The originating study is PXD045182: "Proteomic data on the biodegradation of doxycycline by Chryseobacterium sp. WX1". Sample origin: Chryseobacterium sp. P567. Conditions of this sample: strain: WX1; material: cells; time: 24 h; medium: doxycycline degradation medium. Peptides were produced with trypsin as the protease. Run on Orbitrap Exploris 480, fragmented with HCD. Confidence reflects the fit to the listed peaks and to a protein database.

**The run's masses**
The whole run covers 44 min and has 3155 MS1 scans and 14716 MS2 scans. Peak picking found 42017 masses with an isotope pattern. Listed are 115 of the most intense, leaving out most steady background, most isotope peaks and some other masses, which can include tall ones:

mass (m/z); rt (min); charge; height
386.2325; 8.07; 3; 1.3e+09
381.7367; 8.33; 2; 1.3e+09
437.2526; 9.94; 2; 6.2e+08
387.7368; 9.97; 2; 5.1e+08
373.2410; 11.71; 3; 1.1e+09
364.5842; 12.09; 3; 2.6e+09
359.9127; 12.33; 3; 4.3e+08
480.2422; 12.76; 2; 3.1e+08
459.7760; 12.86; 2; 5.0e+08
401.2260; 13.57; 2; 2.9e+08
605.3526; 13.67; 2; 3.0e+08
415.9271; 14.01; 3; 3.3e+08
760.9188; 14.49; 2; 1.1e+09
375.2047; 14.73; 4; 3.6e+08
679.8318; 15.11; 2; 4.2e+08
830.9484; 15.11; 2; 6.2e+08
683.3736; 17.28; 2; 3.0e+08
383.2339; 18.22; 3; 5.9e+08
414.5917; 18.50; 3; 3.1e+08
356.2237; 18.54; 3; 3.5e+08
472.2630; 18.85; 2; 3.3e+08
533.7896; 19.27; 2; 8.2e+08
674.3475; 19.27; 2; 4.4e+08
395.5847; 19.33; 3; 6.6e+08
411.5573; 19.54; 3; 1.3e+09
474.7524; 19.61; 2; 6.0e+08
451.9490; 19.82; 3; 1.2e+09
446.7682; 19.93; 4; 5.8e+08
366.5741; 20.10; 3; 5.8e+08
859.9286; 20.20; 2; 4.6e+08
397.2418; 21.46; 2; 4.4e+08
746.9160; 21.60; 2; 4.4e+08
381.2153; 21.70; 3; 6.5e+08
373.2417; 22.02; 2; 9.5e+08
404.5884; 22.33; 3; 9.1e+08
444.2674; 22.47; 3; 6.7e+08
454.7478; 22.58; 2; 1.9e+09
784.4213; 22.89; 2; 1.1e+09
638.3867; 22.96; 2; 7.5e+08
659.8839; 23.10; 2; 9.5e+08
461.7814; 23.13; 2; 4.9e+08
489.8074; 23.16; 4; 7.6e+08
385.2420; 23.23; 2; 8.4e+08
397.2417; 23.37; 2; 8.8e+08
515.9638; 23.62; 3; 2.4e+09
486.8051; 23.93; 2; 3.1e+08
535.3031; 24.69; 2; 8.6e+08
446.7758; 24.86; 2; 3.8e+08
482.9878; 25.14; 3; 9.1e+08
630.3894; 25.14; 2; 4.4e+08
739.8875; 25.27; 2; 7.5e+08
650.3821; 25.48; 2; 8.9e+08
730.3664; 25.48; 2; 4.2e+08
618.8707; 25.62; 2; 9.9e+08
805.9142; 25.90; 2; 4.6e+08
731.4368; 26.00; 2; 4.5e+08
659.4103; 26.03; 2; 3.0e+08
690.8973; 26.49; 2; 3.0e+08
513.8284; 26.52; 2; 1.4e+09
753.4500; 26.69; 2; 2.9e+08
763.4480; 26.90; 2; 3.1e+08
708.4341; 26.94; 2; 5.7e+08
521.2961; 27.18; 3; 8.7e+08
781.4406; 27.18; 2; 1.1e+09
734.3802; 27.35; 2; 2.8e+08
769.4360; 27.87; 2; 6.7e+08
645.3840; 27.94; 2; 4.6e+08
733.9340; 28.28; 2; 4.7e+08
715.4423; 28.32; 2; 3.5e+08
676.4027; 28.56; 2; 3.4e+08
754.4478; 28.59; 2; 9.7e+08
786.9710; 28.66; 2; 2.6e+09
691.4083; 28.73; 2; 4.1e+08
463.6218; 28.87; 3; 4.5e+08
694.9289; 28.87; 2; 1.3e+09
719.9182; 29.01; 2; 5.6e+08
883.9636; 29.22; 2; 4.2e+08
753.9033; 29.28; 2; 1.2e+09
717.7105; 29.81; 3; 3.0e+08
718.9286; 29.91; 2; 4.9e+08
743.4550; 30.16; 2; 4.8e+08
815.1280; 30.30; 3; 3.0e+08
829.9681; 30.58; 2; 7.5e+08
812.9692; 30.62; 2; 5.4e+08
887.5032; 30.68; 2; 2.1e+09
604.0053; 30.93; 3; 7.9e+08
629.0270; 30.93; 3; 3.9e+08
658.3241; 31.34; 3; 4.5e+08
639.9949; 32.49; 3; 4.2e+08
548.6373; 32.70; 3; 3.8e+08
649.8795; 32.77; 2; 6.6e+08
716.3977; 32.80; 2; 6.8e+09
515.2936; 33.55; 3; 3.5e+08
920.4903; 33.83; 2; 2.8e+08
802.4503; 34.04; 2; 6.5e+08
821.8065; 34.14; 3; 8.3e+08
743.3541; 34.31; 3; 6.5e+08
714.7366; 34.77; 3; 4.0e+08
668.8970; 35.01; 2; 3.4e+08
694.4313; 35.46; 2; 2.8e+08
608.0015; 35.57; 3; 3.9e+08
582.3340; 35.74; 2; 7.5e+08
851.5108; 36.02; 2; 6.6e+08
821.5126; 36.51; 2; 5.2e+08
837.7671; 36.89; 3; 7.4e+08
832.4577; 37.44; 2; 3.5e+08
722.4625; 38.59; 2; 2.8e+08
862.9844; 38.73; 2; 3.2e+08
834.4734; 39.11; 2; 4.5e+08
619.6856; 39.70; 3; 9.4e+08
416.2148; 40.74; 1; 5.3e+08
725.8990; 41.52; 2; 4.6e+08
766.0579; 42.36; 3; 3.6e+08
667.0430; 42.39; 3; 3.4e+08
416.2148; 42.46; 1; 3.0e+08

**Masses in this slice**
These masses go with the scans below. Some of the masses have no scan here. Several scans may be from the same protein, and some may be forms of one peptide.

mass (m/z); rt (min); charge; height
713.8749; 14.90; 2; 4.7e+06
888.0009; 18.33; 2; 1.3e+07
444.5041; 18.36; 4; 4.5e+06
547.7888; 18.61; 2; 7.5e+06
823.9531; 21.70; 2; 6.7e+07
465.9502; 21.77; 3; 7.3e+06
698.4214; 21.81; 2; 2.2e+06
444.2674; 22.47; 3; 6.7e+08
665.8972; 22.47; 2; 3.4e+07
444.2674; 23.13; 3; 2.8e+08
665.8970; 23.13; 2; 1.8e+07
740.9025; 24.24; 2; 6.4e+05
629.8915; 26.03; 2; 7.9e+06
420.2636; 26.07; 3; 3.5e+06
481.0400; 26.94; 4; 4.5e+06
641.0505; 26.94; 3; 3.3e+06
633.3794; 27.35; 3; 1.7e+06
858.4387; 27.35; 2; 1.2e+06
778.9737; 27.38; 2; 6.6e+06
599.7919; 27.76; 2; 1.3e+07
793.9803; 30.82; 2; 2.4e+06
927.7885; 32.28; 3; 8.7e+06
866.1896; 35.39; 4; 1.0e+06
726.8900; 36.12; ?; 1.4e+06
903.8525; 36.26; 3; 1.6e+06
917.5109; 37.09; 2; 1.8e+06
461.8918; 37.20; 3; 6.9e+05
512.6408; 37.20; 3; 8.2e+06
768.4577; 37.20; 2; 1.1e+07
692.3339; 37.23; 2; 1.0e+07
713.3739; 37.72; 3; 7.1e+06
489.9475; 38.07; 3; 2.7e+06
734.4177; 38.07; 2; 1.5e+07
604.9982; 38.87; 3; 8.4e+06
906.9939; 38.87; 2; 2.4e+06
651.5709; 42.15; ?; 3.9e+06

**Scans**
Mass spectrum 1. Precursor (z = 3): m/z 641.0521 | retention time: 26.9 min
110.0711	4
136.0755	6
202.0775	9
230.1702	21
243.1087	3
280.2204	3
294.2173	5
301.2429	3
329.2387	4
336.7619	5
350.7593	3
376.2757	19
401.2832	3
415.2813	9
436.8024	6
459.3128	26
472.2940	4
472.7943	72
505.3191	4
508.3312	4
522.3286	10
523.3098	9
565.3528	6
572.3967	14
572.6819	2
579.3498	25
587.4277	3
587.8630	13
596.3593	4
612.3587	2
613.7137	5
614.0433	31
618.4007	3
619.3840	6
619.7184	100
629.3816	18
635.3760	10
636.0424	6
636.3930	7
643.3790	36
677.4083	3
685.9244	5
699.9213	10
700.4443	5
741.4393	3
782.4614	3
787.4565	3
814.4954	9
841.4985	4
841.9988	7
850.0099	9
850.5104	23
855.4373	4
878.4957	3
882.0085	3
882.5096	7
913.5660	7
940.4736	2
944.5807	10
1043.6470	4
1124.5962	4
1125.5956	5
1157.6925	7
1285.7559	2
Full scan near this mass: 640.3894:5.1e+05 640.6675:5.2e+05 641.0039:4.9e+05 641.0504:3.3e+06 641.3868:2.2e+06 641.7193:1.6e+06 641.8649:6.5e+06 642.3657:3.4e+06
Best candidate: [+229.1629]-K[+229.1629]IEDVNQLM[+15.9949]K[+229.1629] (almost certain)
Fragment matches:
376.2757,y1
523.3098,y2
636.3930,y3
878.4957,y5
587.4277,b1
294.2173,b1^2
350.7593,b2^2
415.2813,b3^2
944.5807,b4
472.7943,b4^2
1043.6470,b5
522.3286,b5^2
1157.6925,b6
579.3498,b6^2
1285.7559,b7
643.3790,b7^2
699.9213,b8^2
459.3128,y2-CH4SO
572.3967,y3-CH4SO
814.4954,y5-CH4SO
913.5660,y6-CH4SO
619.7184,p-CH4SO^3
635.3760,p-NH3^3
230.1702,intact tag

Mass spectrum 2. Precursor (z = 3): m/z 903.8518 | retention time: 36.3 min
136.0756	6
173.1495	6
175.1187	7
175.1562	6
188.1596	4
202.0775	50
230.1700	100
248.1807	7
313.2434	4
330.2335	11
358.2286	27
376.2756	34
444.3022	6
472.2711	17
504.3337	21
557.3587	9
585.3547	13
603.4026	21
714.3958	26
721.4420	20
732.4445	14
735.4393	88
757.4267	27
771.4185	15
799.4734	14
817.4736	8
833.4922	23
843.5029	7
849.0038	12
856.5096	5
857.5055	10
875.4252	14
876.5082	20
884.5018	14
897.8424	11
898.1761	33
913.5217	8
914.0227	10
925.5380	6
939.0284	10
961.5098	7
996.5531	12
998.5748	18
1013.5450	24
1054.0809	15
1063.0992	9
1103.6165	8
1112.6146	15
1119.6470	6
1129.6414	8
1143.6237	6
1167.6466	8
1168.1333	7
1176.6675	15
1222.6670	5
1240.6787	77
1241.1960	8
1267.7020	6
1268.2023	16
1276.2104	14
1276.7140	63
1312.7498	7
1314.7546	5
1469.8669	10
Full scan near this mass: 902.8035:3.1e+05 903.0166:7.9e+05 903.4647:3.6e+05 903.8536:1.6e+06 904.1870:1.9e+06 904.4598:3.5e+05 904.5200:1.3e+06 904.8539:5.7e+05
Best candidate: [+229.1629]-QNLEGIEVK[+229.1629]PFYTEVQK[+229.1629] (almost certain)
Fragment matches:
376.2756,y1
504.3337,y2
603.4026,y3
732.4445,y4
833.4922,y5
996.5531,y6
1143.6237,y7
1240.6787,y8
799.4734,y9^2
849.0038,y10^2
913.5217,y11^2
998.5748,y13^2
1063.0992,y14^2
1119.6470,y15^2
1176.6675,y16^2
358.2286,b1
472.2711,b2
585.3547,b3
714.3958,b4
771.4185,b5
884.5018,b6
1013.5450,b7
1112.6146,b8
1469.8669,b9
735.4393,b9^2
857.5055,b11^2
939.0284,b12^2
1054.0809,b14^2
1103.6165,b15^2
1167.6466,b16^2
1222.6670,y8-H2O
330.2335,a1
557.3587,a3
856.5096,a6
897.8424,p-H2O^3
898.1761,p-NH3^3
136.0756,immonium Y
230.1700,intact tag
914.0227,y11^2 iso1

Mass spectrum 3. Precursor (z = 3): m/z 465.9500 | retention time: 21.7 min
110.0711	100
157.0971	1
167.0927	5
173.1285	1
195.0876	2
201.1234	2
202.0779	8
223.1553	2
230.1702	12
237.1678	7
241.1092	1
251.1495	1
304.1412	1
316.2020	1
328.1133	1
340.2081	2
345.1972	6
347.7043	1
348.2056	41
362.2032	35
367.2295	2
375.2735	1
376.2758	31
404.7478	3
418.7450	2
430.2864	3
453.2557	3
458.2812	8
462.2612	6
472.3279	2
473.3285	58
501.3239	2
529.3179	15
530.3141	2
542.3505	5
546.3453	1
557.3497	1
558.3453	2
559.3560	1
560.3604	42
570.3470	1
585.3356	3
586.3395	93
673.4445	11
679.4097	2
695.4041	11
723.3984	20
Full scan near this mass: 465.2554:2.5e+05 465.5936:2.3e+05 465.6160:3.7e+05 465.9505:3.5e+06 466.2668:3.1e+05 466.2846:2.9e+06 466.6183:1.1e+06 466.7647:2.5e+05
Best candidate: [+229.1629]-DLAGHISPK[+229.1629] (almost certain)
Fragment matches:
376.2758,y1
473.3285,y2
237.1678,y2^2
560.3604,y3
673.4445,y4
345.1972,b1
458.2812,b2
529.3179,b3
586.3395,b4
723.3984,b5
362.2032,b5^2
418.7450,b6^2
462.2612,b7^2
542.3505,y3-H2O
453.2557,b7-H2O^2
430.2864,a2
501.3239,a3
558.3453,a4
695.4041,a5
167.0927,int(GH-CO)
173.1285,int(IS-CO)
195.0876,int(GH)
201.1234,int(IS)
223.1553,int(HI-CO)
251.1495,int(HI)
110.0711,immonium H
230.1702,intact tag

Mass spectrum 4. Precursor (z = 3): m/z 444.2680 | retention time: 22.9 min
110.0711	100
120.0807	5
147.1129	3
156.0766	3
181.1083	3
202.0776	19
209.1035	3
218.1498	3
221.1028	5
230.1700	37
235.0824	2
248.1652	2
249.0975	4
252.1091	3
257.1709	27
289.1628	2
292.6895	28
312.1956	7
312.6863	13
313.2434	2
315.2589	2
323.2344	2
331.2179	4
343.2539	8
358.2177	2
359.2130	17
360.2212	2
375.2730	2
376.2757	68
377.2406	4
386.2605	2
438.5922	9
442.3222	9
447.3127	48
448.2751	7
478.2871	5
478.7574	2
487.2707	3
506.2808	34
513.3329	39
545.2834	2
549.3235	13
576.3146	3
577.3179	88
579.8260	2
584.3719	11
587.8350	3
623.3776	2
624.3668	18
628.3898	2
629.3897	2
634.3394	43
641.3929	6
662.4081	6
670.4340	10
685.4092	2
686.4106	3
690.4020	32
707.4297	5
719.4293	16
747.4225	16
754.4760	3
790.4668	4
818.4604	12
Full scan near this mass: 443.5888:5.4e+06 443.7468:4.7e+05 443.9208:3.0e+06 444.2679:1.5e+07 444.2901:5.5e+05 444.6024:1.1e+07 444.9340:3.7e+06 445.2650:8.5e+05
Best candidate: [+229.1629]-FAEGIHAK[+229.1629] (almost certain)
Fragment matches:
376.2757,y1
447.3127,y2
584.3719,y3
292.6895,y3^2
754.4760,y5
377.2406,b1
448.2751,b2
577.3179,b3
634.3394,b4
747.4225,b5
549.3235,a3
719.4293,a5
438.5922,p-NH3^3
181.1083,int(HA-CO)
209.1035,int(HA)
110.0711,immonium H
120.0807,immonium F
230.1700,intact tag

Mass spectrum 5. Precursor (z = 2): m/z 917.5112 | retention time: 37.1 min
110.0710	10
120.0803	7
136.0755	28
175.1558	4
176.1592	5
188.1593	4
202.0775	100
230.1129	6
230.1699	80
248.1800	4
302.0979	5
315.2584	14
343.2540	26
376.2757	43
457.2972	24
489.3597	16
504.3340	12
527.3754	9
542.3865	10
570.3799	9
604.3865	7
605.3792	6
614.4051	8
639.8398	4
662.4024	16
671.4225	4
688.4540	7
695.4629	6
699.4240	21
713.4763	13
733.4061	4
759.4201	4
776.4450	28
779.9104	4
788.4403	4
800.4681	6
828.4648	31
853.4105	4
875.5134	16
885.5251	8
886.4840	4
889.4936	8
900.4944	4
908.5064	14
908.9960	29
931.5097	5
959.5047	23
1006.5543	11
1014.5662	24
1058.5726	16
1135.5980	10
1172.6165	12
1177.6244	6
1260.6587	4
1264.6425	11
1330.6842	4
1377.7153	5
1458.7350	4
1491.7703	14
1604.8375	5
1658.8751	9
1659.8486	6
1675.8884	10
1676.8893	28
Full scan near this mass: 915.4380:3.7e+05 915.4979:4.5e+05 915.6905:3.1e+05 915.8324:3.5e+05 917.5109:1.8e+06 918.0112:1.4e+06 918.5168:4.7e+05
Best candidate: [+229.1629]-LNLEEMVNGTQK[+229.1629] (almost certain)
Fragment matches:
376.2757,y1
504.3340,y2
605.3792,y3
662.4024,y4
776.4450,y5
875.5134,y6
1006.5543,y7
1135.5980,y8
1264.6425,y9
1377.7153,y10
1491.7703,y11
343.2540,b1
457.2972,b2
570.3799,b3
699.4240,b4
828.4648,b5
959.5047,b6
1058.5726,b7
1172.6165,b8
1330.6842,b10
1458.7350,b11
759.4201,y5-NH3
315.2584,a1
542.3865,a3
800.4681,a5
931.5097,a6
908.5064,p-H2O^2
908.9960,p-NH3^2
230.1129,int(TQ)
230.1699,intact tag

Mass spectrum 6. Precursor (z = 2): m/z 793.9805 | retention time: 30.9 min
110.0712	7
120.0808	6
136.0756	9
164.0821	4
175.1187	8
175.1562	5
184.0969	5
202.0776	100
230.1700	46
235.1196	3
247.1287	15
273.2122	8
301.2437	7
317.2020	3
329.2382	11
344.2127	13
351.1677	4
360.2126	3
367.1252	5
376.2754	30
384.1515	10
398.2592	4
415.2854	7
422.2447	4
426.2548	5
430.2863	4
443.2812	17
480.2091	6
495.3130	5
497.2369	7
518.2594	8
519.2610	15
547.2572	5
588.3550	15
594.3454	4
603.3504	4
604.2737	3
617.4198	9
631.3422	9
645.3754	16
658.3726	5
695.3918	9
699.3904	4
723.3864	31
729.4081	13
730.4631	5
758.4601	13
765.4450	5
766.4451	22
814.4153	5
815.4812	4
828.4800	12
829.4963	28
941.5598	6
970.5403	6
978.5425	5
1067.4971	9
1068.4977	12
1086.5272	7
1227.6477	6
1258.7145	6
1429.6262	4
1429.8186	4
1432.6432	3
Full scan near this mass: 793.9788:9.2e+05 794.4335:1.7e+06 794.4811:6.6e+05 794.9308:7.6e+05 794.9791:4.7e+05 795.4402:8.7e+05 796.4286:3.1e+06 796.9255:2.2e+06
Best candidate: [+229.1629]-VTTNIPDQLK[+229.1629] (almost certain)
Fragment matches:
376.2754,y1
617.4198,y3
829.4963,y5
1258.7145,y9
329.2382,b1
430.2863,b2
645.3754,b4
758.4601,b5
970.5403,b7
301.2437,a1
730.4631,a5
230.1700,intact tag

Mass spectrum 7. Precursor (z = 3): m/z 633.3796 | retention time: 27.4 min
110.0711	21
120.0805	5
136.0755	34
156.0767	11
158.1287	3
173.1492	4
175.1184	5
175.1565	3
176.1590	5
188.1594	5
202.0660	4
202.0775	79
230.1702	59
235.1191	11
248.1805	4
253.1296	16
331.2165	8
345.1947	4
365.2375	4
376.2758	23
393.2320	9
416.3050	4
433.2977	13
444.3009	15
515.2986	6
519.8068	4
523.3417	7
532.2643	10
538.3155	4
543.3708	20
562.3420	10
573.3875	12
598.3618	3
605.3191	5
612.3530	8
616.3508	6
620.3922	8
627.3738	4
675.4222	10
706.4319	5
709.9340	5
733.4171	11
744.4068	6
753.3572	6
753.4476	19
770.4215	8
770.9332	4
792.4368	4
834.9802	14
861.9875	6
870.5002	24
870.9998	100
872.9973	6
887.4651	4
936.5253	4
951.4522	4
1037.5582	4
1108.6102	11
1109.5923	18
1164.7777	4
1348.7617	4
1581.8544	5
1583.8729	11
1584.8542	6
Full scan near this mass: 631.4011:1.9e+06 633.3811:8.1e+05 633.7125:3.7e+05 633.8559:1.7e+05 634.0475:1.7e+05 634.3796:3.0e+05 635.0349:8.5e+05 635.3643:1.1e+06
Best candidate: [+229.1629]-YSGSELK[+229.1629]LEGK[+229.1629] (almost certain)
Fragment matches:
376.2758,y1
433.2977,y2
562.3420,y3
675.4222,y4
573.3875,y6^2
709.9340,y9^2
753.4476,y10^2
393.2320,b1
753.3572,b5
612.3530,b7^2
733.4171,b9^2
365.2375,a1
627.3738,p-H2O^3
136.0755,immonium Y
230.1702,intact tag

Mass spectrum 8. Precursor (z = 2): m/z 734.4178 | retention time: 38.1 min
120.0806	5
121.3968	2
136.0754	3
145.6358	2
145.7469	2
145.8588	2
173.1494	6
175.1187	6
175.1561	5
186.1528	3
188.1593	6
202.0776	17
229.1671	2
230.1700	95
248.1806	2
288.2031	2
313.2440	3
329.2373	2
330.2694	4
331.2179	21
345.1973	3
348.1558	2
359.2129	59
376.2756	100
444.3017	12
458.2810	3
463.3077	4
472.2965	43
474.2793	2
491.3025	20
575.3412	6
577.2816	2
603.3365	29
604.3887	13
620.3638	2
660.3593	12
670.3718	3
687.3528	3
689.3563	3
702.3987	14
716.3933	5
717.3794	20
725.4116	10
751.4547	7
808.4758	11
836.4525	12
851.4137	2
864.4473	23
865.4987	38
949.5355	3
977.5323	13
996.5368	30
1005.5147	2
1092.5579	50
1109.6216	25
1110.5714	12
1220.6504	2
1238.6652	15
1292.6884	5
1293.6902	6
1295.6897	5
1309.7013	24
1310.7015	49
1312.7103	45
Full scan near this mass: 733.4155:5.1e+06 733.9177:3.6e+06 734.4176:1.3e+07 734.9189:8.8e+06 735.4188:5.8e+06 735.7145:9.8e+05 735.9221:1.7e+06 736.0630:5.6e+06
Best candidate: [+229.1629]-ELMGGFLDK[+229.1629] (almost certain)
Fragment matches:
376.2756,y1
491.3025,y2
604.3887,y3
751.4547,y4
808.4758,y5
865.4987,y6
996.5368,y7
1109.6216,y8
359.2129,b1
472.2965,b2
603.3365,b3
660.3593,b4
717.3794,b5
864.4473,b6
977.5323,b7
1092.5579,b8
474.2793,y2-NH3
331.2179,a1
444.3017,a2
575.3412,a3
836.4525,a6
949.5355,a7
725.4116,p-H2O^2
120.0806,immonium F
230.1700,intact tag

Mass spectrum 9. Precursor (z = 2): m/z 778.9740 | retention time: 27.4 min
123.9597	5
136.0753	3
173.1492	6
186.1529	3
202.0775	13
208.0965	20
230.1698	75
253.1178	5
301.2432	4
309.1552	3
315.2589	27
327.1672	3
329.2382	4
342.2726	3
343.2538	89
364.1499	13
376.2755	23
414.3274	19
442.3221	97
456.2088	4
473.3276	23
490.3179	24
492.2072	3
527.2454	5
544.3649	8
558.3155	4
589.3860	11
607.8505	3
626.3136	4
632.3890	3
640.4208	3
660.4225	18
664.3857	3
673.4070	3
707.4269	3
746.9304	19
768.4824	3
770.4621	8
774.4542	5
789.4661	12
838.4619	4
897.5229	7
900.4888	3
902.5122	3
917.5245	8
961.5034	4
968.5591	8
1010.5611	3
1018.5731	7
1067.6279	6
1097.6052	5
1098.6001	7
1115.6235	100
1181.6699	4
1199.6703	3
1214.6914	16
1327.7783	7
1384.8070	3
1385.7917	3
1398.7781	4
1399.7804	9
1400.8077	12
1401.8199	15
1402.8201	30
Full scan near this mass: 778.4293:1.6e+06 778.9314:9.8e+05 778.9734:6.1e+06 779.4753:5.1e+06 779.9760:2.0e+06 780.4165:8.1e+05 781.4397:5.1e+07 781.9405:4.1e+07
Best candidate: [+229.1629]-LVPTQEAVNK[+229.1629] (almost certain)
Fragment matches:
376.2755,y1
490.3179,y2
589.3860,y3
660.4225,y4
789.4661,y5
917.5245,y6
1018.5731,y7
1115.6235,y8
558.3155,y8^2
1214.6914,y9
607.8505,y9^2
343.2538,b1
442.3221,b2
640.4208,b4
768.4824,b5
897.5229,b6
968.5591,b7
1067.6279,b8
1181.6699,b9
900.4888,y6-NH3
1097.6052,y8-H2O
1098.6001,y8-NH3
315.2589,a1
414.3274,a2
770.4621,p-NH3^2
309.1552,int(PTQ-H2O)
327.1672,int(PTQ)
456.2088,int(PTQE)
527.2454,int(PTQEA)
626.3136,int(PTQEAV)
230.1698,intact tag

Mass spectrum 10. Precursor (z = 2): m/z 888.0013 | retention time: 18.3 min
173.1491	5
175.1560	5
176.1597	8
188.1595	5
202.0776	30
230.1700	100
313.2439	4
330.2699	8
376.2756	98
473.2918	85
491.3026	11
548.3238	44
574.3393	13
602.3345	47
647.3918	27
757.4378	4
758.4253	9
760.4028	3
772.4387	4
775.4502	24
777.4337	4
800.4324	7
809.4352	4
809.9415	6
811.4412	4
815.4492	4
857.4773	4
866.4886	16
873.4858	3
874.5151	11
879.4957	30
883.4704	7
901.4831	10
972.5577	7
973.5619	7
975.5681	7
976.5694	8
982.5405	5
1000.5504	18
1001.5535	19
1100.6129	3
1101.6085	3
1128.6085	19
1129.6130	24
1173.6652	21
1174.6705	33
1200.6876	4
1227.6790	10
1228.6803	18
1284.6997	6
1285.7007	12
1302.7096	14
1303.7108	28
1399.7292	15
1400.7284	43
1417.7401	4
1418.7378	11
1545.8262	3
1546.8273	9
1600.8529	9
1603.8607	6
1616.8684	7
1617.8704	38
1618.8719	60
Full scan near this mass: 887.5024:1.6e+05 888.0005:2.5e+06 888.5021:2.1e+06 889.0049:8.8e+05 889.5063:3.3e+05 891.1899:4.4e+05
Best candidate: K[+229.1629]DEPTTVQVGDK[+229.1629] (highly likely)
Fragment matches:
376.2756,y1
491.3026,y2
548.3238,y3
647.3918,y4
775.4502,y5
874.5151,y6
975.5681,y7
1173.6652,y9
1302.7096,y10
1417.7401,y11
473.2918,b2
602.3345,b3
800.4324,b5
901.4831,b6
1000.5504,b7
1128.6085,b8
1227.6790,b9
1284.6997,b10
1399.7292,b11
757.4378,y5-H2O
758.4253,y5-NH3
883.4704,b6-H2O
982.5405,b7-H2O
330.2699,a1
574.3393,a3
772.4387,a5
873.4858,a6
972.5577,a7
1100.6129,a8
879.4957,p-NH3^2
230.1700,intact tag
973.5619,a7 iso1
976.5694,y7 iso1
1001.5535,b7 iso1
1101.6085,a8 iso1
1129.6130,b8 iso1

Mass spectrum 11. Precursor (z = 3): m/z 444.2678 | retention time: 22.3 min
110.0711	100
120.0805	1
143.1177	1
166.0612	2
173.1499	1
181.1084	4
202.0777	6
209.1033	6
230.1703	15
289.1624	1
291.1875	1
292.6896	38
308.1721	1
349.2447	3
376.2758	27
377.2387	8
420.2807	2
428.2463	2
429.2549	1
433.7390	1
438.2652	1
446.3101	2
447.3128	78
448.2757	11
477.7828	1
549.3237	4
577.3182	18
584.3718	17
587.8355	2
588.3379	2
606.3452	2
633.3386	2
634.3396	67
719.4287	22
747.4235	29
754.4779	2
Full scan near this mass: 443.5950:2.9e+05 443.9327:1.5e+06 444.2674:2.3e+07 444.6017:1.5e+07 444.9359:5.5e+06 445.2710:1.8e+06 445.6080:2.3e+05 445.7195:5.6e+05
Same precursor as scan 4. The peaks in common include scan 4's b3, b4, b5, y1, y2, y3, y3^2 and y5.
Best candidate: [+229.1629]-FAEGIHAK[+229.1629] (almost certain)
Fragment matches:
376.2758,y1
447.3128,y2
584.3718,y3
292.6896,y3^2
754.4779,y5
477.7828,y7^2
377.2387,b1
448.2757,b2
577.3182,b3
634.3396,b4
747.4235,b5
433.7390,b6-H2O^2
349.2447,a1
420.2807,a2
549.3237,a3
606.3452,a4
719.4287,a5
438.2652,p-H2O^3
181.1084,int(HA-CO)
209.1033,int(HA)
308.1721,int(GIH)
110.0711,immonium H
120.0805,immonium F
230.1703,intact tag

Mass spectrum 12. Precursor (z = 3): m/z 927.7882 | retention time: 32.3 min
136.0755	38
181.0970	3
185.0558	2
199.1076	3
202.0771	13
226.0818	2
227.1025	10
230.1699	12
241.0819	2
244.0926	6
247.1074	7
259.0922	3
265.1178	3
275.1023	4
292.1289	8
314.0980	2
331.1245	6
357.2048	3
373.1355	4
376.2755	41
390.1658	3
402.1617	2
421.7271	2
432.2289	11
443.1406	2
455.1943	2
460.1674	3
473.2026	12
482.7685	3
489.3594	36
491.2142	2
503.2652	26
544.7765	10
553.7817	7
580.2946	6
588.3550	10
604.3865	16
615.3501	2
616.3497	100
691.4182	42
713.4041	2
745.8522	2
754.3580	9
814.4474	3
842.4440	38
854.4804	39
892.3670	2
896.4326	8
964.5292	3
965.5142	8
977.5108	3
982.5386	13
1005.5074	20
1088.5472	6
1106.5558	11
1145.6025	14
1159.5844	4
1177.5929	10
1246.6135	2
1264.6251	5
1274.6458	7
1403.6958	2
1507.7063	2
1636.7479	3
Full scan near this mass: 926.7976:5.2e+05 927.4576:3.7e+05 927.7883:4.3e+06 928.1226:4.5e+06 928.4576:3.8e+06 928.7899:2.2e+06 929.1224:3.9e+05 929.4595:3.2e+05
Best candidate: [+229.1629]-SDALPEYTASNEEYQYSDIK[+229.1629] (almost certain)
Fragment matches:
376.2755,y1
489.3594,y2
604.3865,y3
691.4182,y4
854.4804,y5
982.5386,y6
1145.6025,y7
1274.6458,y8
1403.6958,y9
432.2289,b2
503.2652,b3
616.3497,b4
713.4041,b5
842.4440,b6
1005.5074,b7
1106.5558,b8
1177.5929,b9
1264.6251,b10
1507.7063,b12
1636.7479,b13
964.5292,y6-H2O
965.5142,y6-NH3
482.7685,y6-H2O^2
1088.5472,b8-H2O
1159.5844,b9-H2O
1246.6135,b10-H2O
588.3550,a4
814.4474,a6
977.5108,a7
199.1076,int(PE-CO)
226.0818,int(NE-H2O)
227.1025,int(PE)
241.0819,int(EE-H2O)
244.0926,int(NE)
247.1074,int(YT-H2O)
259.0922,int(EE)
265.1178,int(YT)
292.1289,int(YQ)
331.1245,int(SNE)
373.1355,int(NEE)
390.1658,int(PEY)
402.1617,int(ASNE)
455.1943,int(YQY)
460.1674,int(SNEE)
491.2142,int(PEYT)
136.0755,immonium Y
230.1699,intact tag

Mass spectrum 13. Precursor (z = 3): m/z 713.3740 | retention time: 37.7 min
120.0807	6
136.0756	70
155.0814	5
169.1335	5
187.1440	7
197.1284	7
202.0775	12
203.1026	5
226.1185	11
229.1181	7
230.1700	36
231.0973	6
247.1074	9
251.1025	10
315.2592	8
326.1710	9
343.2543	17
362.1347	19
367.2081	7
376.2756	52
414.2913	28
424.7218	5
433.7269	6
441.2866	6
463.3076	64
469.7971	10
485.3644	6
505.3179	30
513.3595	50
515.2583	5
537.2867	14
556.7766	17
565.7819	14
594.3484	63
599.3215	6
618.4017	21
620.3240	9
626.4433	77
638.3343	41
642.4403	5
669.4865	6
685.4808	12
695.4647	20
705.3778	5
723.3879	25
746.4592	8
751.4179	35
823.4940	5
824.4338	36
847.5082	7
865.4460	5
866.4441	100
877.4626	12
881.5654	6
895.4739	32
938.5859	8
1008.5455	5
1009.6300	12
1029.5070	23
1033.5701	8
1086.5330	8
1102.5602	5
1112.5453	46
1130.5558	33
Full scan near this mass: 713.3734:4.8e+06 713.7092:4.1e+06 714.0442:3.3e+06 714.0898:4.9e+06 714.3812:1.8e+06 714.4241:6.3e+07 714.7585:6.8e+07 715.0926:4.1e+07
Best candidate: [+229.1629]-GSYTIDYTIATEMSK[+229.1629] (almost certain)
Fragment matches:
376.2756,y1
463.3076,y2
594.3484,y3
723.3879,y4
824.4338,y5
895.4739,y6
537.2867,b3
638.3343,b4
751.4179,b5
866.4441,b6
1029.5070,b7
1130.5558,b8
705.3778,y4-H2O
877.4626,y6-H2O
620.3240,b4-H2O
1112.5453,b8-H2O
1102.5602,a8
203.1026,int(TE-CO)
229.1181,int(ID)
231.0973,int(TE)
251.1025,int(SY)
362.1347,int(TEM)
136.0756,immonium Y
230.1700,intact tag

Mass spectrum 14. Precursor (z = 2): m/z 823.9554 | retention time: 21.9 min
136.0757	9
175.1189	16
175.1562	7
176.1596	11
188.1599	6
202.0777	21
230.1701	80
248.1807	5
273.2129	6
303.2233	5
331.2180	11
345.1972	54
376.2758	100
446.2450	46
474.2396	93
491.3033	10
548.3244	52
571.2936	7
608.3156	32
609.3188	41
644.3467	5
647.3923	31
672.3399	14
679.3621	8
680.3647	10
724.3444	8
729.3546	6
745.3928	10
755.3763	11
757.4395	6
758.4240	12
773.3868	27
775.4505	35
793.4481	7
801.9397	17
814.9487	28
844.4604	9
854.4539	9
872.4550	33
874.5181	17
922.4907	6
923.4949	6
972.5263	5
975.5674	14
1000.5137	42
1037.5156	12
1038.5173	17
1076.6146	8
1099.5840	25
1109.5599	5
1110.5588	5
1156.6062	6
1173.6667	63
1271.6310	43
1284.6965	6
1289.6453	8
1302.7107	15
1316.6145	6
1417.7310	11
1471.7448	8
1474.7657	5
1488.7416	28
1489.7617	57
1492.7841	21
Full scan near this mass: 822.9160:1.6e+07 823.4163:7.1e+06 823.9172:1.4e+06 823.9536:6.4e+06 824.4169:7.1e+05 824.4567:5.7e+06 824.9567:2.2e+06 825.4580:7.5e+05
Relative to scan 10, the neutral mass is about 128.09 Da lighter. Shared peaks include scan 10's y2, y3, y4, y5, y6, y7, y9 and y10. Shifted by that mass: scan 10's b2 to 345.1972 (b1 here), b3 to 474.2396 (b2 here), b5 to 672.3399 (b4 here), b6 to 773.3868 (b5 here), b7 to 872.4550 (b6 here).
Best candidate: [+229.1629]-DEPTTVQVGDK[+229.1629] (almost certain)
Fragment matches:
376.2758,y1
491.3033,y2
548.3244,y3
647.3923,y4
775.4505,y5
874.5181,y6
975.5674,y7
1076.6146,y8
1173.6667,y9
1302.7107,y10
345.1972,b1
474.2396,b2
571.2936,b3
672.3399,b4
773.3868,b5
872.4550,b6
1000.5137,b7
1099.5840,b8
1156.6062,b9
1271.6310,b10
757.4395,y5-H2O
758.4240,y5-NH3
1284.6965,y10-H2O
755.3763,b5-H2O
446.2450,a2
644.3467,a4
745.3928,a5
844.4604,a6
972.5263,a7
814.9487,p-H2O^2
230.1701,intact tag

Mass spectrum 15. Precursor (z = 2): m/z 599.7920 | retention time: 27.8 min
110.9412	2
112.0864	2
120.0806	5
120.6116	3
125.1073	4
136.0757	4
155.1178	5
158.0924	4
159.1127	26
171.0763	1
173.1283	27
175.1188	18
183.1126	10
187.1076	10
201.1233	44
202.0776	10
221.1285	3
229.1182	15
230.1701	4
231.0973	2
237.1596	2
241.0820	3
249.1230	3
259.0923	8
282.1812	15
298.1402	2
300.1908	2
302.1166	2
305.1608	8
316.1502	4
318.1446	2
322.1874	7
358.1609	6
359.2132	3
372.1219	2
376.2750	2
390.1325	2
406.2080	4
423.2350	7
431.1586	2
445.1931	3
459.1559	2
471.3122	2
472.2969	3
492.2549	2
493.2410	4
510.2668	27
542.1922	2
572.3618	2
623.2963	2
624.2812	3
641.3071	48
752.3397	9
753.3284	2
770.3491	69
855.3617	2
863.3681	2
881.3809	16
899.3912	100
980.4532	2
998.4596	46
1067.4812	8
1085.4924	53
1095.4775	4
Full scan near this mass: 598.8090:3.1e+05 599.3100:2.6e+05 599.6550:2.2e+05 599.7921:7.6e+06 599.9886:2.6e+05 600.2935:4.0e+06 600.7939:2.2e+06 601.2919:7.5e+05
Best candidate: LSVEEMSTFR (almost certain)
Fragment matches:
175.1188,y1
322.1874,y2
423.2350,y3
510.2668,y4
641.3071,y5
770.3491,y6
899.3912,y7
998.4596,y8
1085.4924,y9
201.1233,b2
300.1908,b3
158.0924,y1-NH3
305.1608,y2-NH3
406.2080,y3-NH3
492.2549,y4-H2O
493.2410,y4-NH3
623.2963,y5-H2O
624.2812,y5-NH3
752.3397,y6-H2O
753.3284,y6-NH3
881.3809,y7-H2O
980.4532,y8-H2O
1067.4812,y9-H2O
183.1126,b2-H2O
282.1812,b3-H2O
173.1283,a2
159.1127,int(SV-CO)
187.1076,int(SV)
221.1285,int(TF-CO)
229.1182,int(VE)
231.0973,int(EE-CO)
241.0820,int(EE-H2O)
249.1230,int(TF)
259.0923,int(EE)
298.1402,int(SVE-H2O)
316.1502,int(SVE)
358.1609,int(VEE)
372.1219,int(EEM-H2O)
390.1325,int(EEM)
445.1931,int(SVEE)
112.0864,immonium R-NH3
120.0806,immonium F

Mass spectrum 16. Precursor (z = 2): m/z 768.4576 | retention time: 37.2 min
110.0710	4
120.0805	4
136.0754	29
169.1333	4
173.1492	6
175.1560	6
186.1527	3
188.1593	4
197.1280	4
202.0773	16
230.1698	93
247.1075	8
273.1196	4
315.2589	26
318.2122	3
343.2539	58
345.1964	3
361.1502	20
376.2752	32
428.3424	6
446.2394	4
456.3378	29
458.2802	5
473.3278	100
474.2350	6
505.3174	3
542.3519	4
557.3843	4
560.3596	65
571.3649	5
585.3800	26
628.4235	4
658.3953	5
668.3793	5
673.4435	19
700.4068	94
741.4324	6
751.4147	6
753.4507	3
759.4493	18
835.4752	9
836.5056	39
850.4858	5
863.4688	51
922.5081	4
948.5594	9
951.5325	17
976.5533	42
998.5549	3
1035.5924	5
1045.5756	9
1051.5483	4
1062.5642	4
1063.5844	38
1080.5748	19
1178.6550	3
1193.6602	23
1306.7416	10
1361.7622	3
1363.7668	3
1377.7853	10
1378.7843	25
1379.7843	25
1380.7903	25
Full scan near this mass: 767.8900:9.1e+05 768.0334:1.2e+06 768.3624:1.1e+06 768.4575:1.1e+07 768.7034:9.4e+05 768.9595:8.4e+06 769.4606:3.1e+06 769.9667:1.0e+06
Best candidate: [+229.1629]-LLEDYISPK[+229.1629] (almost certain)
Fragment matches:
376.2752,y1
473.3278,y2
560.3596,y3
673.4435,y4
836.5056,y5
951.5325,y6
1080.5748,y7
1193.6602,y8
343.2539,b1
456.3378,b2
585.3800,b3
700.4068,b4
863.4688,b5
976.5533,b6
1063.5844,b7
542.3519,y3-H2O
1062.5642,y7-H2O
1045.5756,b7-H2O
315.2589,a1
428.3424,a2
557.3843,a3
835.4752,a5
948.5594,a6
1035.5924,a7
759.4493,p-H2O^2
136.0754,immonium Y
230.1698,intact tag

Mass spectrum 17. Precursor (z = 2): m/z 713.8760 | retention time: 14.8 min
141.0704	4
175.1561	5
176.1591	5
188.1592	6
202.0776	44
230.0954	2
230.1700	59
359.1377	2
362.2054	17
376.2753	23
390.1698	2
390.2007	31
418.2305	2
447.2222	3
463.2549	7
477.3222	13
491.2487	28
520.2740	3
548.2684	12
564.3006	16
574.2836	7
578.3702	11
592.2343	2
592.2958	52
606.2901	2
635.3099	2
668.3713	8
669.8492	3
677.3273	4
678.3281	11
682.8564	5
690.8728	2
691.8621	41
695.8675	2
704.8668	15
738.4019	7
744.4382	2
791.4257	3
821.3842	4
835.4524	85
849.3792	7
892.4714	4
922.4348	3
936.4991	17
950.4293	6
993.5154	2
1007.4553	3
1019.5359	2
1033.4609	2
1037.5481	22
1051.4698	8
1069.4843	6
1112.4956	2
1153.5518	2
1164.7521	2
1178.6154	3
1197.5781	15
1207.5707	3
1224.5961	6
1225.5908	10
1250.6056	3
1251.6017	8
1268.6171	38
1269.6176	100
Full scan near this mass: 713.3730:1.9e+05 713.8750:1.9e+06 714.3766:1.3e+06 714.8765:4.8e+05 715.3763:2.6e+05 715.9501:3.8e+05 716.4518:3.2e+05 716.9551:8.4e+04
Best candidate: [+229.1629]-C[+57.0215]TTPC[+57.0215]TTK[+229.1629] (almost certain)
Fragment matches:
376.2753,y1
477.3222,y2
578.3702,y3
738.4019,y4
835.4524,y5
418.2305,y5^2
936.4991,y6
1037.5481,y7
390.2007,b1
491.2487,b2
592.2958,b3
849.3792,b5
950.4293,b6
1051.4698,b7
1019.5359,y7-H2O
574.2836,b3-H2O
1033.4609,b7-H2O
362.2054,a1
463.2549,a2
564.3006,a3
821.3842,a5
922.4348,a6
704.8668,p-H2O^2
359.1377,int(TPC[+57.0215])
230.1700,intact tag

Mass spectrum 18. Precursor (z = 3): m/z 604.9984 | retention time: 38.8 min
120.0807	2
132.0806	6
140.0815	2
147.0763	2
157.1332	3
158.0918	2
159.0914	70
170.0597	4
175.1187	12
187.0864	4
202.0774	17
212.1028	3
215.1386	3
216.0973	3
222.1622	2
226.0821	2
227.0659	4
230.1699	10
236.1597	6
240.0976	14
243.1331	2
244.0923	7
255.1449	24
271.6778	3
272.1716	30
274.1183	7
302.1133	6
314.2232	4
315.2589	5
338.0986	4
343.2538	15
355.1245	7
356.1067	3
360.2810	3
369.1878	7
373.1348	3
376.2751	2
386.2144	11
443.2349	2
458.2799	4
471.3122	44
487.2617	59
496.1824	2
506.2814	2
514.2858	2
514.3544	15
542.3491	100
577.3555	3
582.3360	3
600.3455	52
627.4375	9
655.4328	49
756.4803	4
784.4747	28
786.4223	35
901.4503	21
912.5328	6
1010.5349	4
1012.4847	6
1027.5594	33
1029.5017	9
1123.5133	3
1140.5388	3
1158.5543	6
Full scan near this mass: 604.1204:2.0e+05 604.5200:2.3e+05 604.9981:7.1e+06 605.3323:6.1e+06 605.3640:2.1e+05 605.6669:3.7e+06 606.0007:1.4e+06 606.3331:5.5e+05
Best candidate: [+229.1629]-IQAIEQDWLTNPR (almost certain)
Fragment matches:
175.1187,y1
272.1716,y2
386.2144,y3
487.2617,y4
600.3455,y5
786.4223,y6
901.4503,y7
1029.5017,y8
1158.5543,y9
343.2538,b1
471.3122,b2
542.3491,b3
655.4328,b4
784.4747,b5
912.5328,b6
1027.5594,b7
158.0918,y1-NH3
255.1449,y2-NH3
369.1878,y3-NH3
582.3360,y5-H2O
1012.4847,y8-NH3
1140.5388,y9-H2O
1010.5349,b7-NH3
315.2589,a1
514.3544,a3
627.4375,a4
756.4803,a5
212.1028,int(NP)
215.1386,int(LT)
216.0973,int(TN)
243.1331,int(IE)
244.0923,int(QD)
274.1183,int(DW-CO)
302.1133,int(DW)
355.1245,int(EQD-H2O)
373.1348,int(EQD)
159.0914,immonium W
230.1699,intact tag

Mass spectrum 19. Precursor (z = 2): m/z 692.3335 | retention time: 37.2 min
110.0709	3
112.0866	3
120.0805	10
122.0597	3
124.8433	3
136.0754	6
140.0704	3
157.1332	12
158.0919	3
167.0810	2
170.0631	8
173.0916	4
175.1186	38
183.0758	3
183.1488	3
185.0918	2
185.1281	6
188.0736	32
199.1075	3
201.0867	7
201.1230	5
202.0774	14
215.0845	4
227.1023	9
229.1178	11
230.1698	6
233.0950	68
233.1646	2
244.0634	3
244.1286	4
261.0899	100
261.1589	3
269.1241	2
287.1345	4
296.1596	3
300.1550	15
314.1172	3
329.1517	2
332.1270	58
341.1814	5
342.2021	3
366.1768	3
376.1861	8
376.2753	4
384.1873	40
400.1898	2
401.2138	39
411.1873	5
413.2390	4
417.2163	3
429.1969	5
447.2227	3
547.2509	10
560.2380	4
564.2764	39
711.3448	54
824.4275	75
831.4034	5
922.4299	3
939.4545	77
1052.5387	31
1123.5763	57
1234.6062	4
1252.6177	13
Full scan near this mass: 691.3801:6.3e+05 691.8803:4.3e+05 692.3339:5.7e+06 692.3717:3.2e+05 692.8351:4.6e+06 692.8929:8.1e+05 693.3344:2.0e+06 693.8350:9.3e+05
Best candidate: MEALDLFYPER (almost certain)
Fragment matches:
175.1186,y1
401.2138,y3
564.2764,y4
711.3448,y5
824.4275,y6
939.4545,y7
1052.5387,y8
1123.5763,y9
1252.6177,y10
261.0899,b2
332.1270,b3
560.2380,b5
158.0919,y1-NH3
287.1345,y2-NH3
384.1873,y3-NH3
547.2509,y4-NH3
922.4299,y7-NH3
1234.6062,y10-H2O
314.1172,b3-H2O
233.0950,a2
157.1332,int(AL-CO)
173.0916,int(EA-CO)
183.0758,int(EA-H2O)
185.1281,int(AL)
199.1075,int(PE-CO)
201.0867,int(EA)
201.1230,int(LD-CO)
227.1023,int(PE)
229.1178,int(LD)
233.1646,int(LF-CO)
261.1589,int(LF)
300.1550,int(ALD)
342.2021,int(LDL)
376.1861,int(DLF)
413.2390,int(ALDL)
429.1969,int(EALD)
112.0866,immonium R-NH3
120.0805,immonium F
136.0754,immonium Y

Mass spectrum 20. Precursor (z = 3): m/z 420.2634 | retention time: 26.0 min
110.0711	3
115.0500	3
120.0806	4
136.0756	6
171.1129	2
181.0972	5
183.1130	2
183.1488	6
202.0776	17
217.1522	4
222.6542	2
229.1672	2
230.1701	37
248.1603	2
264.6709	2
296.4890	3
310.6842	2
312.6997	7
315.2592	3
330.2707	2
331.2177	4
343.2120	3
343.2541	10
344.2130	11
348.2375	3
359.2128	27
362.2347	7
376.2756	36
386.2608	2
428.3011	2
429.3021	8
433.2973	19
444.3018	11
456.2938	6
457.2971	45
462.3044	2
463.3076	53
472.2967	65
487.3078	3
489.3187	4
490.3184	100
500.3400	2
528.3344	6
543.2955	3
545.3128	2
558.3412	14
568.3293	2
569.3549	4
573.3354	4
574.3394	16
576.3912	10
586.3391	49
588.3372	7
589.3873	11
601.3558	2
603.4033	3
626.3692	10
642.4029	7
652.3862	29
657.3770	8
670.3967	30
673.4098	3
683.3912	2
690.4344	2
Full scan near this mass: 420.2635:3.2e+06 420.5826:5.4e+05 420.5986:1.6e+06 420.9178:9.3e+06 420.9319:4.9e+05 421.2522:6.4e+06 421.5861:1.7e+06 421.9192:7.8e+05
Best candidate: [+229.1629]-EIPTVGGK[+229.1629] (almost certain)
Fragment matches:
376.2756,y1
433.2973,y2
217.1522,y2^2
490.3184,y3
589.3873,y4
690.4344,y5
359.2128,b1
472.2967,b2
569.3549,b3
670.3967,b4
673.4098,y5-NH3
652.3862,b4-H2O
331.2177,a1
444.3018,a2
642.4029,a4
115.0500,int(GG)
230.1701,intact tag

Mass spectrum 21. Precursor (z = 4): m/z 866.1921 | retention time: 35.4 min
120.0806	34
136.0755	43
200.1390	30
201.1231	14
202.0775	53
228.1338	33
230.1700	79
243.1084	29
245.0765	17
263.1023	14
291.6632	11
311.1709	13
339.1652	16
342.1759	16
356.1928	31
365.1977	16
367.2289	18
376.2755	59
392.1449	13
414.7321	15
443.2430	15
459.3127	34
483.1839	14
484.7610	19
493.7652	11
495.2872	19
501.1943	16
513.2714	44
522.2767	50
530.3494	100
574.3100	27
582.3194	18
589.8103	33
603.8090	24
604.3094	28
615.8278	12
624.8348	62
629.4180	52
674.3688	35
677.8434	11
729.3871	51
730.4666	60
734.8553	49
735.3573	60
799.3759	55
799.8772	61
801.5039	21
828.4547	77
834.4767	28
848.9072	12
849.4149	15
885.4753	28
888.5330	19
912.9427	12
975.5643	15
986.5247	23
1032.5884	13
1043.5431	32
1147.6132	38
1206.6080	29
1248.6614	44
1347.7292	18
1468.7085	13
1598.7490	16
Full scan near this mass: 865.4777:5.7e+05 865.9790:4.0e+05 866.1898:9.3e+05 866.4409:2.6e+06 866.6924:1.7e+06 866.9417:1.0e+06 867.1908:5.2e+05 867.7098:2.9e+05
Best candidate: [+229.1629]-HQSFVGTGYFDEVQNIVTNGSSATVAM[+15.9949]K[+229.1629] (almost certain)
Fragment matches:
376.2755,y1
367.2289,b1
495.2872,b2
582.3194,b3
291.6632,b3^2
729.3871,b4
365.1977,b4^2
828.4547,b5
414.7321,b5^2
885.4753,b6
443.2430,b6^2
986.5247,b7
493.7652,b7^2
1043.5431,b8
522.2767,b8^2
1206.6080,b9
603.8090,b9^2
1468.7085,b11
734.8553,b11^2
799.3759,b12^2
848.9072,b13^2
912.9427,b14^2
459.3127,y2-CH4SO
530.3494,y3-CH4SO
629.4180,y4-CH4SO
730.4666,y5-CH4SO
801.5039,y6-CH4SO
888.5330,y7-CH4SO
975.5643,y8-CH4SO
1032.5884,y9-CH4SO
356.1928,b4-H2O^2
484.7610,b7-H2O^2
513.2714,b8-H2O^2
200.1390,int(VQ-CO)
201.1231,int(VT)
228.1338,int(VQ)
243.1084,int(QN)
245.0765,int(DE)
263.1023,int(FD)
342.1759,int(VQN)
392.1449,int(FDE)
483.1839,int(GYFD)
120.0806,immonium F
136.0755,immonium Y
230.1700,intact tag
604.3094,b9^2 iso1
735.3573,b11^2 iso1
799.8772,b12^2 iso1
849.4149,b13^2 iso1

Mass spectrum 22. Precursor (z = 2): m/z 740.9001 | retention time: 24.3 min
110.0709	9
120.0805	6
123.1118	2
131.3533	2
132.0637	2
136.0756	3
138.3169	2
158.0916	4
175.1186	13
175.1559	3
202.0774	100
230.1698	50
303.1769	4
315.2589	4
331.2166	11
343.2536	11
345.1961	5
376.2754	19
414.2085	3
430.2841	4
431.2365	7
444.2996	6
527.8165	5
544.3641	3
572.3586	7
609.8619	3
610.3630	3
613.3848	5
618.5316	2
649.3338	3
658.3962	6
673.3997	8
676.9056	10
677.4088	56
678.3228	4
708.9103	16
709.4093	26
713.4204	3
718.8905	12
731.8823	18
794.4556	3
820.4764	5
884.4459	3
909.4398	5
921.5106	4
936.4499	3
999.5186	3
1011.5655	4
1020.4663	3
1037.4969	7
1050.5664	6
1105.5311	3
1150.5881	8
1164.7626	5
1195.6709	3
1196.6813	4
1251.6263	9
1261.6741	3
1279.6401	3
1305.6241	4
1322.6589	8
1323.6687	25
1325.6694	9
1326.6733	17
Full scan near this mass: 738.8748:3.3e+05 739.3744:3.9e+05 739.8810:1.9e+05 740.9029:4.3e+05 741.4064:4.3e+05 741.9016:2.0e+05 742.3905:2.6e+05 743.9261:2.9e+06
Best candidate: [+229.1629]-TLQTFTEQQR (almost certain)
Fragment matches:
175.1186,y1
303.1769,y2
431.2365,y3
909.4398,y7
1037.4969,y8
1150.5881,y9
331.2166,b1
444.2996,b2
572.3586,b3
673.3997,b4
820.4764,b5
921.5106,b6
1050.5664,b7
158.0916,y1-NH3
414.2085,y3-NH3
1020.4663,y8-NH3
544.3641,a3
120.0805,immonium F
230.1698,intact tag

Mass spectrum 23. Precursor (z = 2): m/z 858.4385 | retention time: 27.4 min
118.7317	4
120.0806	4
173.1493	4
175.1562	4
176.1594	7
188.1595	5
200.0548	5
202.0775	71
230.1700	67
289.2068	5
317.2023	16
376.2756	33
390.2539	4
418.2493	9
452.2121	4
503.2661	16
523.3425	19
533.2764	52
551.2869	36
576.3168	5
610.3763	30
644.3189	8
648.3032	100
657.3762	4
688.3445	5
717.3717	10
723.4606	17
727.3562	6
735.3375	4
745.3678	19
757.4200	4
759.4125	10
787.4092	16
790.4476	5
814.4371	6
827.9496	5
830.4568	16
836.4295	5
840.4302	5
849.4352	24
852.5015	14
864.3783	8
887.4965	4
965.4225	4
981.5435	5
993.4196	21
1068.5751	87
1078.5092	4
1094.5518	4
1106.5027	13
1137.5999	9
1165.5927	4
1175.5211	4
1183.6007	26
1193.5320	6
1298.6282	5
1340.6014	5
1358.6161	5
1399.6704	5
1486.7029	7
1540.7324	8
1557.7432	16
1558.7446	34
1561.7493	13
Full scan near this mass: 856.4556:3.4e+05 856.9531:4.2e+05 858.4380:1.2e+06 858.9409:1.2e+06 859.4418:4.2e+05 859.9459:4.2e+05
Best candidate: [+229.1629]-STDN[+0.9840]SEEISFK[+229.1629] (almost certain)
Fragment matches:
376.2756,y1
523.3425,y2
610.3763,y3
723.4606,y4
852.5015,y5
981.5435,y6
1068.5751,y7
1183.6007,y8
1298.6282,y9
1399.6704,y10
317.2023,b1
418.2493,b2
533.2764,b3
648.3032,b4
735.3375,b5
864.3783,b6
993.4196,b7
1106.5027,b8
1193.5320,b9
1340.6014,b10
1165.5927,y8-H2O
1175.5211,b9-H2O
289.2068,a1
390.2539,a2
965.4225,a7
1078.5092,a8
849.4352,p-H2O^2
120.0806,immonium F
230.1700,intact tag

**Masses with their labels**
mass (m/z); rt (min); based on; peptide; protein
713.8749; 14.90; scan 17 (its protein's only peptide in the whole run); [+229.1629]-C[+57.0215]TTPC[+57.0215]TTK[+229.1629]; PEGA domain-containing protein (A0A411DL39) (rests on one peptide)
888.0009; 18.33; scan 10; K[+229.1629]DEPTTVQVGDK[+229.1629]; groES
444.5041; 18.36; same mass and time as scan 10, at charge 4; K[+229.1629]DEPTTVQVGDK[+229.1629]; groES
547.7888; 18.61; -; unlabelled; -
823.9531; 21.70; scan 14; [+229.1629]-DEPTTVQVGDK[+229.1629]; groES
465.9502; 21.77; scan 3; [+229.1629]-DLAGHISPK[+229.1629]; Methylmalonyl-CoA mutase (A0A411DI95)
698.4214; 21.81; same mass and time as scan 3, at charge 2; [+229.1629]-DLAGHISPK[+229.1629]; Methylmalonyl-CoA mutase (A0A411DI95)
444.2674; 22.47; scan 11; [+229.1629]-FAEGIHAK[+229.1629]; a variant or close relative of aceA
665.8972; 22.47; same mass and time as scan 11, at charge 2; [+229.1629]-FAEGIHAK[+229.1629]; a variant or close relative of aceA
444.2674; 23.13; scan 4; [+229.1629]-FAEGIHAK[+229.1629]; a variant or close relative of aceA
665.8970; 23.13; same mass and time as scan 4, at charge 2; [+229.1629]-FAEGIHAK[+229.1629]; a variant or close relative of aceA
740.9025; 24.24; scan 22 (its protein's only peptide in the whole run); [+229.1629]-TLQTFTEQQR; Glycoside hydrolase family 125 protein (A0A411DRD1) (rests on one peptide)
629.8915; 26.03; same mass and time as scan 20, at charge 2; [+229.1629]-EIPTVGGK[+229.1629]; dnaJ
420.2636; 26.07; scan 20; [+229.1629]-EIPTVGGK[+229.1629]; dnaJ
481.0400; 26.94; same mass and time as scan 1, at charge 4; [+229.1629]-K[+229.1629]IEDVNQLM[+15.9949]K[+229.1629]; ffh
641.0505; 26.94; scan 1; [+229.1629]-K[+229.1629]IEDVNQLM[+15.9949]K[+229.1629]; ffh
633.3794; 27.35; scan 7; [+229.1629]-YSGSELK[+229.1629]LEGK[+229.1629]; groES
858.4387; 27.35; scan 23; [+229.1629]-STDN[+0.9840]SEEISFK[+229.1629]; Methylmalonyl-CoA mutase (A0A411DI95)
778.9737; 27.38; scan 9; [+229.1629]-LVPTQEAVNK[+229.1629]; aceA
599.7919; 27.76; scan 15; LSVEEMSTFR; aceA
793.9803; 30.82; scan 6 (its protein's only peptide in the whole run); [+229.1629]-VTTNIPDQLK[+229.1629]; Glycerophosphodiester phosphodiesterase (A0A411DR12) (rests on one peptide)
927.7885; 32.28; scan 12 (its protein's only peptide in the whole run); [+229.1629]-SDALPEYTASNEEYQYSDIK[+229.1629]; Plastocyanin-like domain-containing protein (A0A411DPY3) (rests on one peptide)
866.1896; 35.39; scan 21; [+229.1629]-HQSFVGTGYFDEVQNIVTNGSSATVAM[+15.9949]K[+229.1629]; aceA
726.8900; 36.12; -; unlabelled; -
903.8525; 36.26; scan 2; [+229.1629]-QNLEGIEVK[+229.1629]PFYTEVQK[+229.1629]; Methylmalonyl-CoA mutase (A0A411DI95)
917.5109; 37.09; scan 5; [+229.1629]-LNLEEMVNGTQK[+229.1629]; a variant or close relative of dnaJ
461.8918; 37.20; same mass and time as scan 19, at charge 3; MEALDLFYPER; ffh
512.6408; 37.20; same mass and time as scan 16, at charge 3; [+229.1629]-LLEDYISPK[+229.1629]; Cupin-like domain-containing protein (A0A411DS56)
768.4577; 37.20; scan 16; [+229.1629]-LLEDYISPK[+229.1629]; Cupin-like domain-containing protein (A0A411DS56)
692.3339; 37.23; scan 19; MEALDLFYPER; ffh
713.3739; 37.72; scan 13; [+229.1629]-GSYTIDYTIATEMSK[+229.1629]; aceA
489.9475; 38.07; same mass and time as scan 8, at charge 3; [+229.1629]-ELMGGFLDK[+229.1629]; a variant or close relative of Cupin-like domain-containing protein (A0A411DS56)
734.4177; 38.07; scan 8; [+229.1629]-ELMGGFLDK[+229.1629]; a variant or close relative of Cupin-like domain-containing protein (A0A411DS56)
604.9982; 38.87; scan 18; [+229.1629]-IQAIEQDWLTNPR; aceA
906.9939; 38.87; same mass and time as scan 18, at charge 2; [+229.1629]-IQAIEQDWLTNPR; aceA
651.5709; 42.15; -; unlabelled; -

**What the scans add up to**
- Scans 1 and 19: 2 peptides of Signal recognition particle protein (ffh, A0A1Z3W0T6, Chryseobacterium indologenes). These scans cover residues 278-288 and 405-414 of its 453 residues.
- Scans 2, 3 and 23: 3 peptides of Methylmalonyl-CoA mutase (EU348_02570, A0A411DI95, Chryseobacterium indologenes). These scans cover residues 30-46, 95-103 and 264-274 of its 387 residues.
- Scans 4, 9, 11, 13, 15, 18 and 21: 6 peptides of Isocitrate lyase (aceA, A0A411DK10, Chryseobacterium indologenes) or of its close relatives.
- Scans 5 and 20: 2 peptides of Chaperone protein DnaJ (dnaJ, A0A1Z3VXR9, Chryseobacterium indologenes) or of its close relatives.
- Scans 7, 10 and 14: 3 peptides of Co-chaperonin GroES (groES, A0A1Z3W4N7, Chryseobacterium indologenes). These scans cover residues 50-61 and 67-77 of its 92 residues.
- Scans 8 and 16: 2 peptides of Cupin-like domain-containing protein (EU348_19335, A0A411DS56, Chryseobacterium indologenes) or of its close relatives.